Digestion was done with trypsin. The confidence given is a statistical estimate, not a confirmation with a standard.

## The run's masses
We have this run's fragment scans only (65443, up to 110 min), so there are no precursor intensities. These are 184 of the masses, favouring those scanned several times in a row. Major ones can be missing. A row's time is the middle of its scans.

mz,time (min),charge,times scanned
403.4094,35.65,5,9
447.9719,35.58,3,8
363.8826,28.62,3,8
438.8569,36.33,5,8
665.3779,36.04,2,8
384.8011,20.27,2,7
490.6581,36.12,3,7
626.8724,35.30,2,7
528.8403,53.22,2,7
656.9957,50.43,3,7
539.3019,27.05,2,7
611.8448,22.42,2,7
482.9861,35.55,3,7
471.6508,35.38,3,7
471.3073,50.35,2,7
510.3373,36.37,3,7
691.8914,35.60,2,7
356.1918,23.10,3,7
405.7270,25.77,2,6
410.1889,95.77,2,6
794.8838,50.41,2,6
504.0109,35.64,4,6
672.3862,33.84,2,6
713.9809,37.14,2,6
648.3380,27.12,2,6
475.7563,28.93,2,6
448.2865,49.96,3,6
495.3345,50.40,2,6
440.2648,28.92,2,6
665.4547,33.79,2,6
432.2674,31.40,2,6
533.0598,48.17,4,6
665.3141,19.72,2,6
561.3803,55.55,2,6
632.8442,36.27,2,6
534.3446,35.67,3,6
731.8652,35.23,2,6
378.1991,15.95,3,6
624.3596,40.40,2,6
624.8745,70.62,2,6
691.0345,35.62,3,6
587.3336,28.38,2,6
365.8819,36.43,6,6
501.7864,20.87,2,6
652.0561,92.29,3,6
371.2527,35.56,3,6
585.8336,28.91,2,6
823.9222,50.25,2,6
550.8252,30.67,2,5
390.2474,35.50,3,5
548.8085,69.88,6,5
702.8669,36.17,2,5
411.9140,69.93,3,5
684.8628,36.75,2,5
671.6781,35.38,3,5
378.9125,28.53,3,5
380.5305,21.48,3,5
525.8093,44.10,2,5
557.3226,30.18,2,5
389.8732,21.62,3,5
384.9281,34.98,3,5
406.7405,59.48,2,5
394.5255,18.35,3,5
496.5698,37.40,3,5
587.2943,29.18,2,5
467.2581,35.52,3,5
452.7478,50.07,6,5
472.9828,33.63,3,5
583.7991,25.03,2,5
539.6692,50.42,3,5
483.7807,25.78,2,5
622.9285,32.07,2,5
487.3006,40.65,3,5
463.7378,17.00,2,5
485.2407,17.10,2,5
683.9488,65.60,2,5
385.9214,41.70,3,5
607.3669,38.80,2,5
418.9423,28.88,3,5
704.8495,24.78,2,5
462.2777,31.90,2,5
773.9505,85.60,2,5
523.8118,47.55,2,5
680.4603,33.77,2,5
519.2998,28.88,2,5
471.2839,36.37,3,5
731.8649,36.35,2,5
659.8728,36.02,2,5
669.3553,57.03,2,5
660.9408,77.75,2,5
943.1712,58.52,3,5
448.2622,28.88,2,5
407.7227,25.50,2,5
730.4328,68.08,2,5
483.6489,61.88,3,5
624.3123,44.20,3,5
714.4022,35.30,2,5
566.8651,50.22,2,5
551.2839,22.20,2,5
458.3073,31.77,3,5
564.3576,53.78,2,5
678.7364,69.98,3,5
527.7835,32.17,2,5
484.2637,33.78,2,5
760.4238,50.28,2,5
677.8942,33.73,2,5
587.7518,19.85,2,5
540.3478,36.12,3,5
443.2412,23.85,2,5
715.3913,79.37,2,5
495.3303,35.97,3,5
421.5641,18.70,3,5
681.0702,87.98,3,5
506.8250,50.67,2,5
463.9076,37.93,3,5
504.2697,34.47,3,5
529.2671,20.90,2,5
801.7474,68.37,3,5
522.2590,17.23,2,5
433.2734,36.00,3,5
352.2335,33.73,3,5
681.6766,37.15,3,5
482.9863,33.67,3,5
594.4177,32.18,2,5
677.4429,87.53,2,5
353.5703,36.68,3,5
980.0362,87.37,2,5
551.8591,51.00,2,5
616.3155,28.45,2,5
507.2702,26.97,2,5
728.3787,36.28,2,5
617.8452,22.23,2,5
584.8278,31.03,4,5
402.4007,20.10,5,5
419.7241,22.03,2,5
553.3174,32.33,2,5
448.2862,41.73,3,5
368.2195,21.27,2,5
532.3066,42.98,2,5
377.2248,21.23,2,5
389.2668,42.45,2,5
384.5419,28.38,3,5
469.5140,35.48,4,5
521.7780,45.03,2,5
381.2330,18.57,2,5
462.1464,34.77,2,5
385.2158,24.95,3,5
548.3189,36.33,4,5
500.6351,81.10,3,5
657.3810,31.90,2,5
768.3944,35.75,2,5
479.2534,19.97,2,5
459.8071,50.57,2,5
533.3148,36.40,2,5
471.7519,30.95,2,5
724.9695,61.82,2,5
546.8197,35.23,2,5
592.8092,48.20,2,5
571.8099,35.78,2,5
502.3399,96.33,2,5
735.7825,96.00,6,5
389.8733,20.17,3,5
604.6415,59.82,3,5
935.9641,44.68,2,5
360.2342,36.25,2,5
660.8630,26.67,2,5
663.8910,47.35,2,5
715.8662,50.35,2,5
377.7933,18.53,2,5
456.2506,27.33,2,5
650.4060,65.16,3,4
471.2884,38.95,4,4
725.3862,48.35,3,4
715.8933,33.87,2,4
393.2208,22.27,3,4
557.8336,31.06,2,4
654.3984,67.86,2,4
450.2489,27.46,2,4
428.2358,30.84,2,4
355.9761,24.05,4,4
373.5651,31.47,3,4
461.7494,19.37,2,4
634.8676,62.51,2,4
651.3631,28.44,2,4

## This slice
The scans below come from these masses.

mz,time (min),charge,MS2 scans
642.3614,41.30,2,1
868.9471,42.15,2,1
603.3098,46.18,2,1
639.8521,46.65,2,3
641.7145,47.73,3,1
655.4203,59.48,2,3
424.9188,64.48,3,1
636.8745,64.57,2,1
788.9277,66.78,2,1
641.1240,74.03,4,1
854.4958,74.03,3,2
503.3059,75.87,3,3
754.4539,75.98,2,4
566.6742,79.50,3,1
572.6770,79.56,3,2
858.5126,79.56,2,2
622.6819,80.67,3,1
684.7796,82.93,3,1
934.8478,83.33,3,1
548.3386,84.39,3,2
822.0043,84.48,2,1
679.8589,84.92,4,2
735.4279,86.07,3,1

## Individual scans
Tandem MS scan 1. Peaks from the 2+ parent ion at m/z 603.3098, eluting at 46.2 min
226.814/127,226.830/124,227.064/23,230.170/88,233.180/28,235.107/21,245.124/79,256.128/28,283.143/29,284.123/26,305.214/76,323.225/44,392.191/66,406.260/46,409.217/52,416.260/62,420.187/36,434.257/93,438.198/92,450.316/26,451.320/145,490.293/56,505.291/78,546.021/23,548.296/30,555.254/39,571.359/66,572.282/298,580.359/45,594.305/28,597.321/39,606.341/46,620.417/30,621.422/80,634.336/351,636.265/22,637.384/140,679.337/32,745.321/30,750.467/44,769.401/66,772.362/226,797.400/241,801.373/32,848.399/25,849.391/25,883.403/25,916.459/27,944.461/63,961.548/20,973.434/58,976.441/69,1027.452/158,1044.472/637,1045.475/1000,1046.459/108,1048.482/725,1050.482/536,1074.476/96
Annotation:
409.217  y3
572.282  y4
772.362  y6
434.257  b1
505.291  b2
634.336  b3
797.400  b4
944.461  b5
245.124  y2-NH3
392.191  y3-NH3
555.254  y4-NH3
406.260  a1
606.341  a3
769.401  a4
594.305  p-H2O++
305.214  intact tag
Top candidate: [TMTpro]-EAEYFSR (prob. 98%)

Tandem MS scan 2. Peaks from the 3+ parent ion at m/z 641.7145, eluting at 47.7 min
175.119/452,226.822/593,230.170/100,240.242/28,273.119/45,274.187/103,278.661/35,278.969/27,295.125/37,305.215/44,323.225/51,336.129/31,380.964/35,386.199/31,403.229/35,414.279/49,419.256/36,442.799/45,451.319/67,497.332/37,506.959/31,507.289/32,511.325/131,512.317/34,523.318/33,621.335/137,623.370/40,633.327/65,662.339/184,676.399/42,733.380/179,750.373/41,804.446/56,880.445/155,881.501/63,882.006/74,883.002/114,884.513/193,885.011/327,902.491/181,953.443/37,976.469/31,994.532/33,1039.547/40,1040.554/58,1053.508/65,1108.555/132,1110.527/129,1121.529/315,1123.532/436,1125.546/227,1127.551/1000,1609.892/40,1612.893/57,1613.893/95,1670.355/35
Annotation:
175.119  y1
274.187  y2
676.399  y6
902.491  y8
1039.547  y9
442.799  b2++
511.325  b3++
305.215  intact tag
Top candidate: [TMTpro]-FK[TMTpro]HPETSTLVR (prob. 99%)
Likely also present: [TMTpro]-NNEAFLDR (2+), giving y3 403.229, y5 621.335, b3 662.339, b4 733.380, y6 750.373, b5 880.445, b7 1108.555

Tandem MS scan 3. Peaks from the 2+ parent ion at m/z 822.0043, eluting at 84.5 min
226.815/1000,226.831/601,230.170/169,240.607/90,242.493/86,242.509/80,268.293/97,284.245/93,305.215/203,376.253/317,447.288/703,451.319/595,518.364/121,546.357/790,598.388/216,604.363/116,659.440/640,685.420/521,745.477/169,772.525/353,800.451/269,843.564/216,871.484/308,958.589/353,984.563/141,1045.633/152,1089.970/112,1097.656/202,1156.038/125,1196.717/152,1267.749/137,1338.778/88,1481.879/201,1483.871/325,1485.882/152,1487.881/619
Annotation:
451.319  y1
598.388  y2
685.420  y3
800.451  y4
871.484  y5
984.563  y6
1097.656  y7
1196.717  y8
1267.749  y9
376.253  b1
447.288  b2
546.357  b3
659.440  b4
772.525  b5
843.564  b6
958.589  b7
1045.633  b8
518.364  a3
305.215  intact tag
Top candidate: [TMTpro]-AAVLLADSFK[TMTpro] (prob. 99%)

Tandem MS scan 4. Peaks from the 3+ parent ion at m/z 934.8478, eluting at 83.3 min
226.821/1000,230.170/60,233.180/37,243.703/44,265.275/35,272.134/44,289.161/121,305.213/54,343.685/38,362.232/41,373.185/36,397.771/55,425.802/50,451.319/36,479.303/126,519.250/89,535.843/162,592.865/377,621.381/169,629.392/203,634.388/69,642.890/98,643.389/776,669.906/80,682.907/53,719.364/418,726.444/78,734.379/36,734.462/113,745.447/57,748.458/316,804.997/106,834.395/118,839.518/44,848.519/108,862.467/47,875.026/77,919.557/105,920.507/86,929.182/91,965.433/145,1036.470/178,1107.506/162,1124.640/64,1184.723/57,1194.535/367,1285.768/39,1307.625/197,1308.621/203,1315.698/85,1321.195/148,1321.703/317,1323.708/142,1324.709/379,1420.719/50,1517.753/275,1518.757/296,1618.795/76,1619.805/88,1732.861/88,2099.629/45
Annotation:
289.161  y2
519.250  y4
719.364  y6
834.395  y7
965.433  y8
1036.470  y9
1107.506  y10
1194.535  y11
1307.625  y12
1420.719  y13
1517.753  y14
1618.795  y15
1732.861  y16
362.232  b1
397.771  b2++
479.303  b3++
535.843  b4++
1184.723  b5
592.865  b5++
1285.768  b6
643.389  b6++
748.458  b8++
804.997  b9++
848.519  b10++
919.557  b12++
272.134  y2-NH3
634.388  b6-H2O++
682.907  b7-H2O++
839.518  b10-H2O++
875.026  b11-H2O++
305.213  intact tag
1308.621  y12 M+1
1518.757  y14 M+1
1619.805  y15 M+1
Top candidate: [TMTpro]-GK[TMTpro]YLNTPIISAAMDTVTENR (prob. 99%)

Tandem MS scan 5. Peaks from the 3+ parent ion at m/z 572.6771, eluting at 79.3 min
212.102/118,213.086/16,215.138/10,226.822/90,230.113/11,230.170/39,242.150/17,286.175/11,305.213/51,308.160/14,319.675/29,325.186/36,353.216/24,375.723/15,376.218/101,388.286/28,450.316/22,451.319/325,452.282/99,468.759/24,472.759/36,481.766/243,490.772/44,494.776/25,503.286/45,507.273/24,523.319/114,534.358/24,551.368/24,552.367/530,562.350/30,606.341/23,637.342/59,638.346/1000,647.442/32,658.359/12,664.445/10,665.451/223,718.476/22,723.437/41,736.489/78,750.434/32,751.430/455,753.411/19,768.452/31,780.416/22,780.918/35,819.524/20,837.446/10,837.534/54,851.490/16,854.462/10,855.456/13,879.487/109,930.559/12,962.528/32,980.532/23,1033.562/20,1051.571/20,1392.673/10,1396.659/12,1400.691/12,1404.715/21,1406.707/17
Annotation:
451.319  y1
552.367  y2
665.451  y3
736.489  y4
837.534  y5
452.282  b1
523.319  b2
638.346  b3
751.430  b4
879.487  b5
980.532  b6
1051.571  b7
534.358  y2-H2O
647.442  y3-H2O
718.476  y4-H2O
819.524  y5-H2O
962.528  b6-H2O
1033.562  b7-H2O
723.437  a4
851.490  a5
212.102  QT-H2O internal
215.138  LT internal
230.113  QT internal
242.150  LQ internal
286.175  TAL internal
305.213  intact tag
Top candidate: [TMTpro]-FADLQTALTK[TMTpro] (prob. 99%)

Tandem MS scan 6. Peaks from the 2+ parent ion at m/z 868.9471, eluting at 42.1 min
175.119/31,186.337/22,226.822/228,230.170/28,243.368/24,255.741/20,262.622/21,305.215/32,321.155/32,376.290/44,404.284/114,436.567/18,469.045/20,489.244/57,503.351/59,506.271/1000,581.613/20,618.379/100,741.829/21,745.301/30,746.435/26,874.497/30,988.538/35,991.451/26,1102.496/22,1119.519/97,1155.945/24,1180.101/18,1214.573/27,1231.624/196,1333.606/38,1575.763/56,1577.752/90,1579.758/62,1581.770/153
Annotation:
175.119  y1
506.271  y4
991.451  y9
1119.519  y10
1333.606  y12
404.284  b1
503.351  b2
618.379  b3
746.435  b4
874.497  b5
988.538  b6
1231.624  b9
321.155  y2-NH3
489.244  y4-NH3
1102.496  y10-NH3
376.290  a1
305.215  intact tag
Top candidate: [TMTpro]-VVDQQNAGDPAYR (prob. 99%)

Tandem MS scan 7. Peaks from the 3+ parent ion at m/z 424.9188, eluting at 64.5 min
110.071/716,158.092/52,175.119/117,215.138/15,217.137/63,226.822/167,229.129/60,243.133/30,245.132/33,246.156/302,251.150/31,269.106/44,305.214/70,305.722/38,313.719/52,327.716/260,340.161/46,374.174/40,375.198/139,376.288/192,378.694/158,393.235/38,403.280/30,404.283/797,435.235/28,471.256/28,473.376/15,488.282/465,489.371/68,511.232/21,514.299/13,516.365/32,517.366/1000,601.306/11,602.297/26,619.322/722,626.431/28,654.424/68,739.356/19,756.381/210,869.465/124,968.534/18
Annotation:
175.119  y1
246.156  y2
375.198  y3
488.282  y4
619.322  y5
756.381  y6
378.694  y6++
869.465  y7
435.235  y7++
404.283  b1
517.366  b2
654.424  b3
327.716  b3++
393.235  b4++
514.299  b6++
158.092  y1-NH3
229.129  y2-NH3
471.256  y4-NH3
601.306  y5-H2O
602.297  y5-NH3
739.356  y6-NH3
376.288  a1
489.371  a2
626.431  a3
215.138  LE-CO internal
217.137  ML-CO internal
243.133  LE internal
245.132  ML internal
251.150  LH internal
269.106  HM internal
374.174  MLE internal
511.232  HMLE internal
110.071  imm H
305.214  intact tag
Top candidate: [TMTpro]-VLHMLEAR (prob. 99%)

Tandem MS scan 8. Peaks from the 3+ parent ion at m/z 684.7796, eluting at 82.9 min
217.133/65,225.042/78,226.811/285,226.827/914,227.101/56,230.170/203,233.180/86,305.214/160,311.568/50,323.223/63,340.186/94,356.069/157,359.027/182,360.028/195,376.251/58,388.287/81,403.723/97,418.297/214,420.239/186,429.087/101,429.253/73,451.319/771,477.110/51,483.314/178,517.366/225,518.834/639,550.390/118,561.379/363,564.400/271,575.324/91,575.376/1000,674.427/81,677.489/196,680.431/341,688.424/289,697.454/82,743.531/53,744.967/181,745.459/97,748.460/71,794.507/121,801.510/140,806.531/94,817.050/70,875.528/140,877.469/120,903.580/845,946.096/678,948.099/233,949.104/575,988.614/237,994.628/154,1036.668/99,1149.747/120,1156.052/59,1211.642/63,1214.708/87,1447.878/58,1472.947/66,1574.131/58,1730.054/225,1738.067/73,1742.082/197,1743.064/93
Annotation:
451.319  y1
564.400  y2
677.489  y3
806.531  y4
903.580  y5
817.050  y9++
420.239  b1
483.314  b3++
1036.668  b4
518.834  b4++
1149.747  b5
575.376  b5++
688.424  b7++
744.967  b8++
801.510  b9++
340.186  LPE internal
305.214  intact tag
Top candidate: [TMTpro]-DLK[TMTpro]ALPELLK[TMTpro] (prob. 50%) / [TMTpro]-DIK[TMTpro]ALPELLK[TMTpro] (prob. 50%)
The sequence fits with Ile and with Leu.

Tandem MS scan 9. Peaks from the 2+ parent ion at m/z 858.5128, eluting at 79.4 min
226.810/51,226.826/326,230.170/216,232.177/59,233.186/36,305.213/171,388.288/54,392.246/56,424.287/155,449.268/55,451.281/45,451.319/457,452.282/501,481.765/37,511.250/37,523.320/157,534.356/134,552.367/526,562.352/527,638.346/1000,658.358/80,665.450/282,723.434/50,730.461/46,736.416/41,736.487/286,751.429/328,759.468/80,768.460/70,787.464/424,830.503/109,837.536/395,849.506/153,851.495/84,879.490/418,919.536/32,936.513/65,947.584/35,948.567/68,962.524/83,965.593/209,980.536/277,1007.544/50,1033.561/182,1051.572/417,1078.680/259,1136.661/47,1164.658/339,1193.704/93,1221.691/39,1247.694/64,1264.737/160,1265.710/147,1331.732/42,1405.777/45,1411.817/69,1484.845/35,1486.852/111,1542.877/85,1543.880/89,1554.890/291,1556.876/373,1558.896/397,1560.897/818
The same neutral mass as scan 5, at another charge and at about the same time. The peaks in common include scan 5's b5, b6, b7, y1, y2, y3, y4 and y5.
Annotation:
451.319  y1
552.367  y2
665.450  y3
736.487  y4
837.536  y5
965.593  y6
1078.680  y7
1193.704  y8
1264.737  y9
452.282  b1
523.320  b2
638.346  b3
751.429  b4
879.490  b5
980.536  b6
1051.572  b7
1164.658  b8
1265.710  b9
534.356  y2-H2O
947.584  y6-H2O
948.567  y6-NH3
962.524  b6-H2O
1033.561  b7-H2O
1247.694  b9-H2O
424.287  a1
723.434  a4
851.495  a5
1136.661  a8
849.506  p-H2O++
305.213  intact tag
Top candidate: [TMTpro]-FADLQTALTK[TMTpro] (prob. 99%)

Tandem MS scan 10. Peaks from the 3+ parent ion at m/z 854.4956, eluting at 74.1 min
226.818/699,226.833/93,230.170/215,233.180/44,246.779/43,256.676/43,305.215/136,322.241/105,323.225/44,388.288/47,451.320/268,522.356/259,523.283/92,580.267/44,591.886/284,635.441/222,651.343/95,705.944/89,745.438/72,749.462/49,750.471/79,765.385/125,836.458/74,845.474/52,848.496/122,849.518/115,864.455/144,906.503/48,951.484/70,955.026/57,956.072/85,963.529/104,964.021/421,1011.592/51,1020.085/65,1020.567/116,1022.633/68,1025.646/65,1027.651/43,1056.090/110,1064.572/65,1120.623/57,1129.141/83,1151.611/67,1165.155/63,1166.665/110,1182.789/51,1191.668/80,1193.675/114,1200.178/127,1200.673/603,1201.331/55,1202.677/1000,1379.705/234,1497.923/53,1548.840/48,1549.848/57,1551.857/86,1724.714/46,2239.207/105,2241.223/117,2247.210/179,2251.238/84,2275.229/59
Annotation:
451.320  y1
522.356  y2
635.441  y3
750.471  y4
591.886  y5++
705.944  y7++
1497.923  y8
749.462  y8++
849.518  y10++
956.072  y13++
523.283  b1
651.343  b2
765.385  b4
864.455  b5
951.484  b6
1064.572  b7
1151.611  b8
1379.705  b10
906.503  b11++
964.021  b12++
1020.567  b13++
1056.090  b14++
1011.592  y14-NH3++
955.026  b12-H2O++
836.458  a5
848.496  p-H2O+++
305.215  intact tag
Top candidate: [TMTpro]-W[Dioxidation]QGGVSLSLDK[TMTpro]DIAK[TMTpro] (prob. 90%)

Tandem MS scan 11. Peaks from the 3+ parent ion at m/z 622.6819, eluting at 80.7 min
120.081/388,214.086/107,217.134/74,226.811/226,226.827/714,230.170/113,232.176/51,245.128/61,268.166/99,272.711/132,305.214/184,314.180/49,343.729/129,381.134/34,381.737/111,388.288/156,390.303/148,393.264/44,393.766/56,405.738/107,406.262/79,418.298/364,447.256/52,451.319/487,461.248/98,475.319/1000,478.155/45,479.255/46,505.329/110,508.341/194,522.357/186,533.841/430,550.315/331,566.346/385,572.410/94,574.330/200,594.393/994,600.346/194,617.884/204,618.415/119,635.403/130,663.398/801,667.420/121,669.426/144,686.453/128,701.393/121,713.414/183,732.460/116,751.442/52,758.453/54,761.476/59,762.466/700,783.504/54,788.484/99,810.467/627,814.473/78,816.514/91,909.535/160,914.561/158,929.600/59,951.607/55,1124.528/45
Annotation:
451.319  y1
566.346  y2
713.414  y3
810.467  y4
405.738  y4++
479.255  y5++
406.262  b1
550.315  b3
663.398  b4
762.466  b5
909.535  b6
447.256  y5-CH4SO++
635.403  a4
120.081  imm F
305.214  intact tag
Top candidate: [TMTpro]-TGSIVFM[Oxidation]PFDK[TMTpro] (prob. 99%)

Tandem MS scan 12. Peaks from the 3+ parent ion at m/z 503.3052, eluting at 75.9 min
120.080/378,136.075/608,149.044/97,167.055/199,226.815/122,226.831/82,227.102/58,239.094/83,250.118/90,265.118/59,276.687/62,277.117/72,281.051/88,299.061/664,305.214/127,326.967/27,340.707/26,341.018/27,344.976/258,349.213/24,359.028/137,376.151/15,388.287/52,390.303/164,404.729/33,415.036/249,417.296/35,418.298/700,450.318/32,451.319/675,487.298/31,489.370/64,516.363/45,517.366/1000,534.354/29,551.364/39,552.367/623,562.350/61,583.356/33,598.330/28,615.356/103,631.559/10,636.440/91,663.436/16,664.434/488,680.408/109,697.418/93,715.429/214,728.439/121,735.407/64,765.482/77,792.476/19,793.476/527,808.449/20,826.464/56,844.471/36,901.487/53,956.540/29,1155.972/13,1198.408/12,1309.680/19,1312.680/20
Annotation:
451.319  y1
552.367  y2
276.687  y2++
715.429  y3
844.471  y4
418.298  b1
517.366  b2
664.434  b3
793.476  b4
956.540  b5
534.354  y2-H2O
697.418  y3-H2O
349.213  y3-H2O++
826.464  y4-H2O
390.303  a1
489.370  a2
636.440  a3
765.482  a4
265.118  YT internal
277.117  FE internal
120.080  imm F
136.075  imm Y
305.214  intact tag
Top candidate: [TMTpro]-LVFEYTK[TMTpro] (prob. 99%)

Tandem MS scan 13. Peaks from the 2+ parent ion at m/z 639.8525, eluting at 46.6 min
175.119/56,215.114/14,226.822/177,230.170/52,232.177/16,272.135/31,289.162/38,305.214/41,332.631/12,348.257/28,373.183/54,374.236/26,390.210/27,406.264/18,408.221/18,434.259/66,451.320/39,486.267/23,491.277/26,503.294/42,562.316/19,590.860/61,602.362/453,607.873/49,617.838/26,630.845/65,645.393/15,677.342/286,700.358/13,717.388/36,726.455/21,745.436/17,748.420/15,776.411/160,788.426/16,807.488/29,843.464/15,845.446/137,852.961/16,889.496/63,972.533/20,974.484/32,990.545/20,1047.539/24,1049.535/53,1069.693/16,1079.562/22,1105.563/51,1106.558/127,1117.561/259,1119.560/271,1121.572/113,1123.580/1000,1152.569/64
Annotation:
175.119  y1
289.162  y3
390.210  y4
503.294  y5
602.362  y6
717.388  y7
788.426  y8
845.446  y9
434.259  b1
491.277  b2
562.316  b3
677.342  b4
776.411  b5
889.496  b6
990.545  b7
215.114  y2-NH3
272.135  y3-NH3
373.183  y4-NH3
486.267  y5-NH3
700.358  y7-NH3
972.533  b7-H2O
406.264  a1
748.420  a5
630.845  p-H2O++
305.214  intact tag
Top candidate: [TMTpro]-EGADVLTGGR (prob. 99%)

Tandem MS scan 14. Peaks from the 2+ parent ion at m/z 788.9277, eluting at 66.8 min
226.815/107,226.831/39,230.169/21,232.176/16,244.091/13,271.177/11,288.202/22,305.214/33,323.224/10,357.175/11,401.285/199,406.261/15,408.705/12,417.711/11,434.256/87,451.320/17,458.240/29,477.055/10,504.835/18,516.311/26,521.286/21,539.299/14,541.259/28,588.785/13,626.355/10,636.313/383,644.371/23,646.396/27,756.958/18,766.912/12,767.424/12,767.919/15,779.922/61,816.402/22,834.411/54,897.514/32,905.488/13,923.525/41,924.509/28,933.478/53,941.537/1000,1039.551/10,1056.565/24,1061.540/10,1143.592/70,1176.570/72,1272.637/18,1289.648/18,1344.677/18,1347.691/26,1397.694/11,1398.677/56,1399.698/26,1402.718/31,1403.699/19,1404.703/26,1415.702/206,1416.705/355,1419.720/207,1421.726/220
Annotation:
288.202  y2
401.285  y3
516.311  y4
644.371  y5
941.537  y8
1056.565  y9
1143.592  y10
434.256  b1
521.286  b2
636.313  b3
834.411  b5
933.478  b6
1061.540  b7
1176.570  b8
1289.648  b9
271.177  y2-NH3
626.355  y5-H2O
923.525  y8-H2O
924.509  y8-NH3
816.402  b5-H2O
406.261  a1
905.488  a6
779.922  p-H2O++
244.091  QD internal
357.175  QDL internal
541.259  PTVQD internal
305.214  intact tag
Top candidate: [TMTpro]-ESDPTVQDLLR (prob. 99%)

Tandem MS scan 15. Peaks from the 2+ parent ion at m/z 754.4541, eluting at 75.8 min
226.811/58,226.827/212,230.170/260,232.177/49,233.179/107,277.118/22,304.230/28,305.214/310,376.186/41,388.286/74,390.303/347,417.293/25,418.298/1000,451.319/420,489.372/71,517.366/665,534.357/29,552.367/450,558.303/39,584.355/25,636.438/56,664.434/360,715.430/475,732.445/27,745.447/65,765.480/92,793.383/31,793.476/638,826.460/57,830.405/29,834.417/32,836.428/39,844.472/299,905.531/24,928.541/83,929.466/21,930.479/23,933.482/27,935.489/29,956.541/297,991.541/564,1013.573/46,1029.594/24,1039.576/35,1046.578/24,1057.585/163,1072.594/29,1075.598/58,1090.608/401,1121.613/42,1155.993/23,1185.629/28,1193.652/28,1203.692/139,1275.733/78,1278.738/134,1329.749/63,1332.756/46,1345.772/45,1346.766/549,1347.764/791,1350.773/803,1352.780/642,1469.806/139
The same neutral mass as scan 12, at another charge and at about the same time. The peaks in common include that scan's b2, b3, b4, b5, y1, y2, y3 and y4.
Annotation:
451.319  y1
552.367  y2
715.430  y3
844.472  y4
991.541  y5
1090.608  y6
418.298  b1
517.366  b2
664.434  b3
793.476  b4
956.541  b5
1057.585  b6
534.357  y2-H2O
826.460  y4-H2O
1072.594  y6-H2O
1039.576  b6-H2O
390.303  a1
489.372  a2
636.438  a3
765.480  a4
928.541  a5
1029.594  a6
745.447  p-H2O++
277.118  FE internal
376.186  VFE internal
305.214  intact tag
Top candidate: [TMTpro]-LVFEYTK[TMTpro] (prob. 99%)

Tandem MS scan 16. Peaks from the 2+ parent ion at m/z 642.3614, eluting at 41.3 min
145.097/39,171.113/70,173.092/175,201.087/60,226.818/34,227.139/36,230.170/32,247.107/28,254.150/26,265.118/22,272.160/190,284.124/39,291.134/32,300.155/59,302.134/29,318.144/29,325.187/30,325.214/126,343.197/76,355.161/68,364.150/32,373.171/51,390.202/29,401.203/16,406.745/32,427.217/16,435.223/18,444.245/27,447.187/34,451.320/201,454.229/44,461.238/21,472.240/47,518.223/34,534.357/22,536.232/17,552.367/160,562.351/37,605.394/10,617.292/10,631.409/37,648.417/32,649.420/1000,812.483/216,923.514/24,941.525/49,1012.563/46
Annotation:
451.320  y1
552.367  y2
649.420  y3
812.483  y4
406.745  y4++
941.525  y5
1012.563  y6
173.092  b2
272.160  b3
343.197  b4
472.240  b5
534.357  y2-H2O
631.409  y3-H2O
923.514  y5-H2O
254.150  b3-H2O
325.187  b4-H2O
454.229  b5-H2O
617.292  b6-H2O
145.097  a2
444.245  a5
171.113  AV internal
201.087  AE internal
300.155  VAE internal
364.150  AEY internal
Top candidate: TAVAEYPTK[TMTpro] (prob. 99%)

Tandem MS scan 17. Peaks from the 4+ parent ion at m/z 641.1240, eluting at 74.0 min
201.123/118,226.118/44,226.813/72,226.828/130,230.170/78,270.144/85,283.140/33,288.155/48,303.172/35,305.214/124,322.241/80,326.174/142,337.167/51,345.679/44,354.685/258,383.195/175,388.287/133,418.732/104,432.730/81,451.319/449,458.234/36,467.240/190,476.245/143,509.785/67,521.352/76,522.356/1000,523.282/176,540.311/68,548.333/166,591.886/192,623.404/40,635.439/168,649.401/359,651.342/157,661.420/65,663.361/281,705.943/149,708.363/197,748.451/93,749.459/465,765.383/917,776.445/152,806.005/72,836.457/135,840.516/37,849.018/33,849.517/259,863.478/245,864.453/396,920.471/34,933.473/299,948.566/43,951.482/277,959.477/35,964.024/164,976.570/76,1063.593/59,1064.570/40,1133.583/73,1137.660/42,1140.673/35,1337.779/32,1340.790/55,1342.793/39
The same neutral mass as scan 10, in a different charge state and at about the same time. The peaks in common include scan 10's b12++, y1, y2, y3, y5++, y7++, y8++ and y10++.
Annotation:
451.319  y1
522.356  y2
635.439  y3
591.886  y5++
649.401  y6++
705.943  y7++
749.459  y8++
806.005  y9++
849.517  y10++
523.282  b1
651.342  b2
708.363  b3
765.383  b4
864.453  b5
951.482  b6
1064.570  b7
964.024  b12++
840.516  y10-H2O++
933.473  b6-H2O
1133.583  b8-H2O
836.457  a5
201.123  SL internal
270.144  SLS-H2O internal
288.155  SLS internal
548.333  DK[TMTpro] internal
661.420  LDK[TMTpro] internal
663.361  DK[TMTpro]D internal
748.451  SLDK[TMTpro] internal
776.445  LDK[TMTpro]D internal
305.214  intact tag
Top candidate: [TMTpro]-W[Dioxidation]QGGVSLSLDK[TMTpro]DIAK[TMTpro] (prob. 90%)

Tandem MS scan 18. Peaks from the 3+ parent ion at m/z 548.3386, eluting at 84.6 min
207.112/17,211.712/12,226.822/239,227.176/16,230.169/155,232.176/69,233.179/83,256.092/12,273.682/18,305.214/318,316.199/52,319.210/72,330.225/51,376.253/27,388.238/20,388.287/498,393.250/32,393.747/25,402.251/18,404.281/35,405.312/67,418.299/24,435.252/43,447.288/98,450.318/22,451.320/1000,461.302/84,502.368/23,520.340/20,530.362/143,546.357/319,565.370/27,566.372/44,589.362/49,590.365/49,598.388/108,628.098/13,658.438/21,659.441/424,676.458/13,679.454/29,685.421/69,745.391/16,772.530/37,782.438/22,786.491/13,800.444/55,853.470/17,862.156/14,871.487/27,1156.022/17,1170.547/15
The same neutral mass as scan 3, in a different charge state and at about the same time. The peaks in common include that scan's b3, b4, b5, y1, y2, y3, y4 and y5.
Annotation:
451.320  y1
598.388  y2
685.421  y3
800.444  y4
871.487  y5
376.253  b1
447.288  b2
546.357  b3
659.441  b4
772.530  b5
782.438  y4-H2O
853.470  y5-H2O
227.176  LL internal
305.214  intact tag
Top candidate: [TMTpro]-AAVLLADSFK[TMTpro] (prob. 99%)

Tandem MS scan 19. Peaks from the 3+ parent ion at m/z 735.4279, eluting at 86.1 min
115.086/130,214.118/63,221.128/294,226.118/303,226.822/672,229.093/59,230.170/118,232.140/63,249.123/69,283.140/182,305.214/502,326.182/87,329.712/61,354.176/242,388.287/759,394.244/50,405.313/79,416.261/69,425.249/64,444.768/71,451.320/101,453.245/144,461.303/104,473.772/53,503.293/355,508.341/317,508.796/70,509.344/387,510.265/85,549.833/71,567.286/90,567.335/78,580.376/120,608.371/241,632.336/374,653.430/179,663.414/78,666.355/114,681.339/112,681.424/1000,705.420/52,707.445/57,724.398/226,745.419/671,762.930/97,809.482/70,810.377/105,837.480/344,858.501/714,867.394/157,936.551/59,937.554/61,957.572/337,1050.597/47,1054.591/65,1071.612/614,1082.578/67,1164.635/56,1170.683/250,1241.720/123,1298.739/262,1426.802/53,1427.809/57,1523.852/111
Annotation:
232.140  y2
416.261  y4
503.293  y5
632.336  y6
745.419  y7
858.501  y8
957.572  y9
1071.612  y10
1170.683  y11
1241.720  y12
1298.739  y13
1426.802  y14
1523.852  y15
249.123  b2
681.424  b3
567.335  b8++
1054.591  y10-NH3
663.414  b3-H2O
444.768  b5-H2O++
473.772  b6-NH3++
508.796  b7-H2O++
221.128  a2
653.430  a3
214.118  VN internal
226.118  PQ internal
283.140  PQG internal
354.176  PQGA internal
453.245  PQGAV internal
567.286  PQGAVN internal
580.376  FK[TMTpro] internal
305.214  intact tag
1427.809  y14 M+1
Top candidate: TFK[TMTpro]PQGAVNVILESALGR (prob. 99%)

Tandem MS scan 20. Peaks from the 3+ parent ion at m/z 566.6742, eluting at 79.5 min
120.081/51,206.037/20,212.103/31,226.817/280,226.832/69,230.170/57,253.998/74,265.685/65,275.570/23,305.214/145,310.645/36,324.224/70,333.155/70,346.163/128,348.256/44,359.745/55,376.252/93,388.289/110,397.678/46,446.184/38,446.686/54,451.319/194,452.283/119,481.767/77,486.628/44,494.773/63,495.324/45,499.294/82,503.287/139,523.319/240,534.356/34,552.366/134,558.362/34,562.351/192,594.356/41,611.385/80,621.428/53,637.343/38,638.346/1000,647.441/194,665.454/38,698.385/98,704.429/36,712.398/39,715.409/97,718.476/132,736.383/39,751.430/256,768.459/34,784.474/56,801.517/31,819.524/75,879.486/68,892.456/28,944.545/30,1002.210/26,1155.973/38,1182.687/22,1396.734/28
Annotation: nothing assigned
Top candidate: none found

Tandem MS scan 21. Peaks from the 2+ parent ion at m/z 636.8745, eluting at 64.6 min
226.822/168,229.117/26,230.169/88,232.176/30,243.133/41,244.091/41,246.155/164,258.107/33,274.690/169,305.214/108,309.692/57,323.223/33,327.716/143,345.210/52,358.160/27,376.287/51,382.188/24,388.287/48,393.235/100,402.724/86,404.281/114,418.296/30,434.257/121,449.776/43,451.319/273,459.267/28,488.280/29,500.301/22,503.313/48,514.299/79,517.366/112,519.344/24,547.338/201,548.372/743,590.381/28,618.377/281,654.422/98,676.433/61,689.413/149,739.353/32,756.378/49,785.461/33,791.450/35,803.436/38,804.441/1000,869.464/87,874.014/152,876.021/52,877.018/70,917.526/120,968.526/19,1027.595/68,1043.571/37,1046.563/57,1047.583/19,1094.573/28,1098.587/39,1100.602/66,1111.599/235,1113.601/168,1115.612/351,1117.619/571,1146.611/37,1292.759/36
Same neutral mass as scan 7, in a different charge state and at about the same time. Recurring here: scan 7's b2, b3, b4++, b6++, y2, y4, y6 and y7.
Annotation:
246.155  y2
488.280  y4
756.378  y6
869.464  y7
404.281  b1
517.366  b2
654.422  b3
785.461  b4
393.235  b4++
449.776  b5++
1027.595  b6
514.299  b6++
739.353  y6-NH3
376.287  a1
305.214  intact tag
Top candidate: [TMTpro]-VLHMLEAR (prob. 90%)

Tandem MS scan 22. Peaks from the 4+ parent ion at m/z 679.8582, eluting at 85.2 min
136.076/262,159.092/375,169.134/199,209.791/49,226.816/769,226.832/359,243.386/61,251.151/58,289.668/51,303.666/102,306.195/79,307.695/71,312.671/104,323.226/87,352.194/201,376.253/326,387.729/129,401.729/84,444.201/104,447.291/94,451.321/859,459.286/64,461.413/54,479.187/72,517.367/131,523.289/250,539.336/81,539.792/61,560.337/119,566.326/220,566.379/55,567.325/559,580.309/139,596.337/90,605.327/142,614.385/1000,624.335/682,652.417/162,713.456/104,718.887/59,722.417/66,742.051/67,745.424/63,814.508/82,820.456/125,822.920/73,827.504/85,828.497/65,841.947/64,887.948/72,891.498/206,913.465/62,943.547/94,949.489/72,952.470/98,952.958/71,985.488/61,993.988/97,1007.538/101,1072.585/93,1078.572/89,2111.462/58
Annotation:
451.321  y1
614.385  y2
307.695  y2++
713.456  y3
814.508  y4
943.547  y5
1072.585  y6
605.327  y7++
913.465  y11++
376.253  b1
523.289  b2
624.335  b3
820.456  b5
891.498  b6
822.920  b11++
718.887  y9-NH3++
459.286  b2-CH4SO
560.337  b3-CH4SO
596.337  a3
251.151  LH internal
444.201  AWW internal
136.076  imm Y
159.092  imm W
Top candidate: [TMTpro]-AM[Oxidation]TPVAWWMLHEETVYK[TMTpro] (prob. 99%)

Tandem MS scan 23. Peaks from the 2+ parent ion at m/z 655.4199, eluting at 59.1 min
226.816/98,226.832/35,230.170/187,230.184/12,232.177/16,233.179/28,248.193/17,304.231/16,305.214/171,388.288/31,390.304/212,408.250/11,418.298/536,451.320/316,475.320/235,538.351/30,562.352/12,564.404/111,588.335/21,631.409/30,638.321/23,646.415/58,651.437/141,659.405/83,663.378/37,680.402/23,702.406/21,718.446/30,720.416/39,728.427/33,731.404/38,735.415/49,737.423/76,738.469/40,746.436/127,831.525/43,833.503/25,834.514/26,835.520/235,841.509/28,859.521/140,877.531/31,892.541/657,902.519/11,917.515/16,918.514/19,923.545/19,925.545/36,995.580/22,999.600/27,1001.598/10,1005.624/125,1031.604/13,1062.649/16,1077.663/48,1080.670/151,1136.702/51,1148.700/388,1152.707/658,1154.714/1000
Annotation:
451.320  y1
564.404  y2
651.437  y3
738.469  y4
835.520  y5
892.541  y6
418.298  b1
475.320  b2
659.405  b4
746.436  b5
859.521  b6
728.427  b5-H2O
841.509  b6-H2O
390.304  a1
631.409  a4
718.446  a5
831.525  a6
646.415  p-H2O++
305.214  intact tag
Top candidate: [TMTpro]-LGPSSLK[TMTpro] (prob. 99%)

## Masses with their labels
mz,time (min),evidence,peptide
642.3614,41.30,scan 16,TAVAEYPTK[TMTpro]
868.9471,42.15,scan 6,[TMTpro]-VVDQQNAGDPAYR
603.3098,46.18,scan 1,[TMTpro]-EAEYFSR
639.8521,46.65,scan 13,[TMTpro]-EGADVLTGGR
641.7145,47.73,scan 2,[TMTpro]-FK[TMTpro]HPETSTLVR
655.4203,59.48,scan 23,[TMTpro]-LGPSSLK[TMTpro]
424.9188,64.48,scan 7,[TMTpro]-VLHMLEAR
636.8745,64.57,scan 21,[TMTpro]-VLHMLEAR
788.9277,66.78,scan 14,[TMTpro]-ESDPTVQDLLR
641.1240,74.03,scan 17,[TMTpro]-W[Dioxidation]QGGVSLSLDK[TMTpro]DIAK[TMTpro]
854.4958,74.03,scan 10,[TMTpro]-W[Dioxidation]QGGVSLSLDK[TMTpro]DIAK[TMTpro]
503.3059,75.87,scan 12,[TMTpro]-LVFEYTK[TMTpro]
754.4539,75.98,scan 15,[TMTpro]-LVFEYTK[TMTpro]
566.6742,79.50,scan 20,not assigned
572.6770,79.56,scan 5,[TMTpro]-FADLQTALTK[TMTpro]
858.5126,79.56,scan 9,[TMTpro]-FADLQTALTK[TMTpro]
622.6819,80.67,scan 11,[TMTpro]-TGSIVFM[Oxidation]PFDK[TMTpro]
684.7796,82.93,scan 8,[TMTpro]-DLK[TMTpro]ALPELLK[TMTpro] (I or L uncertain)
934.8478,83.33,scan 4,[TMTpro]-GK[TMTpro]YLNTPIISAAMDTVTENR
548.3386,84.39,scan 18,[TMTpro]-AAVLLADSFK[TMTpro]
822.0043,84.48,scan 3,[TMTpro]-AAVLLADSFK[TMTpro]
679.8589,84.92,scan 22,[TMTpro]-AM[Oxidation]TPVAWWMLHEETVYK[TMTpro]
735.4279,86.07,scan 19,TFK[TMTpro]PQGAVNVILESALGR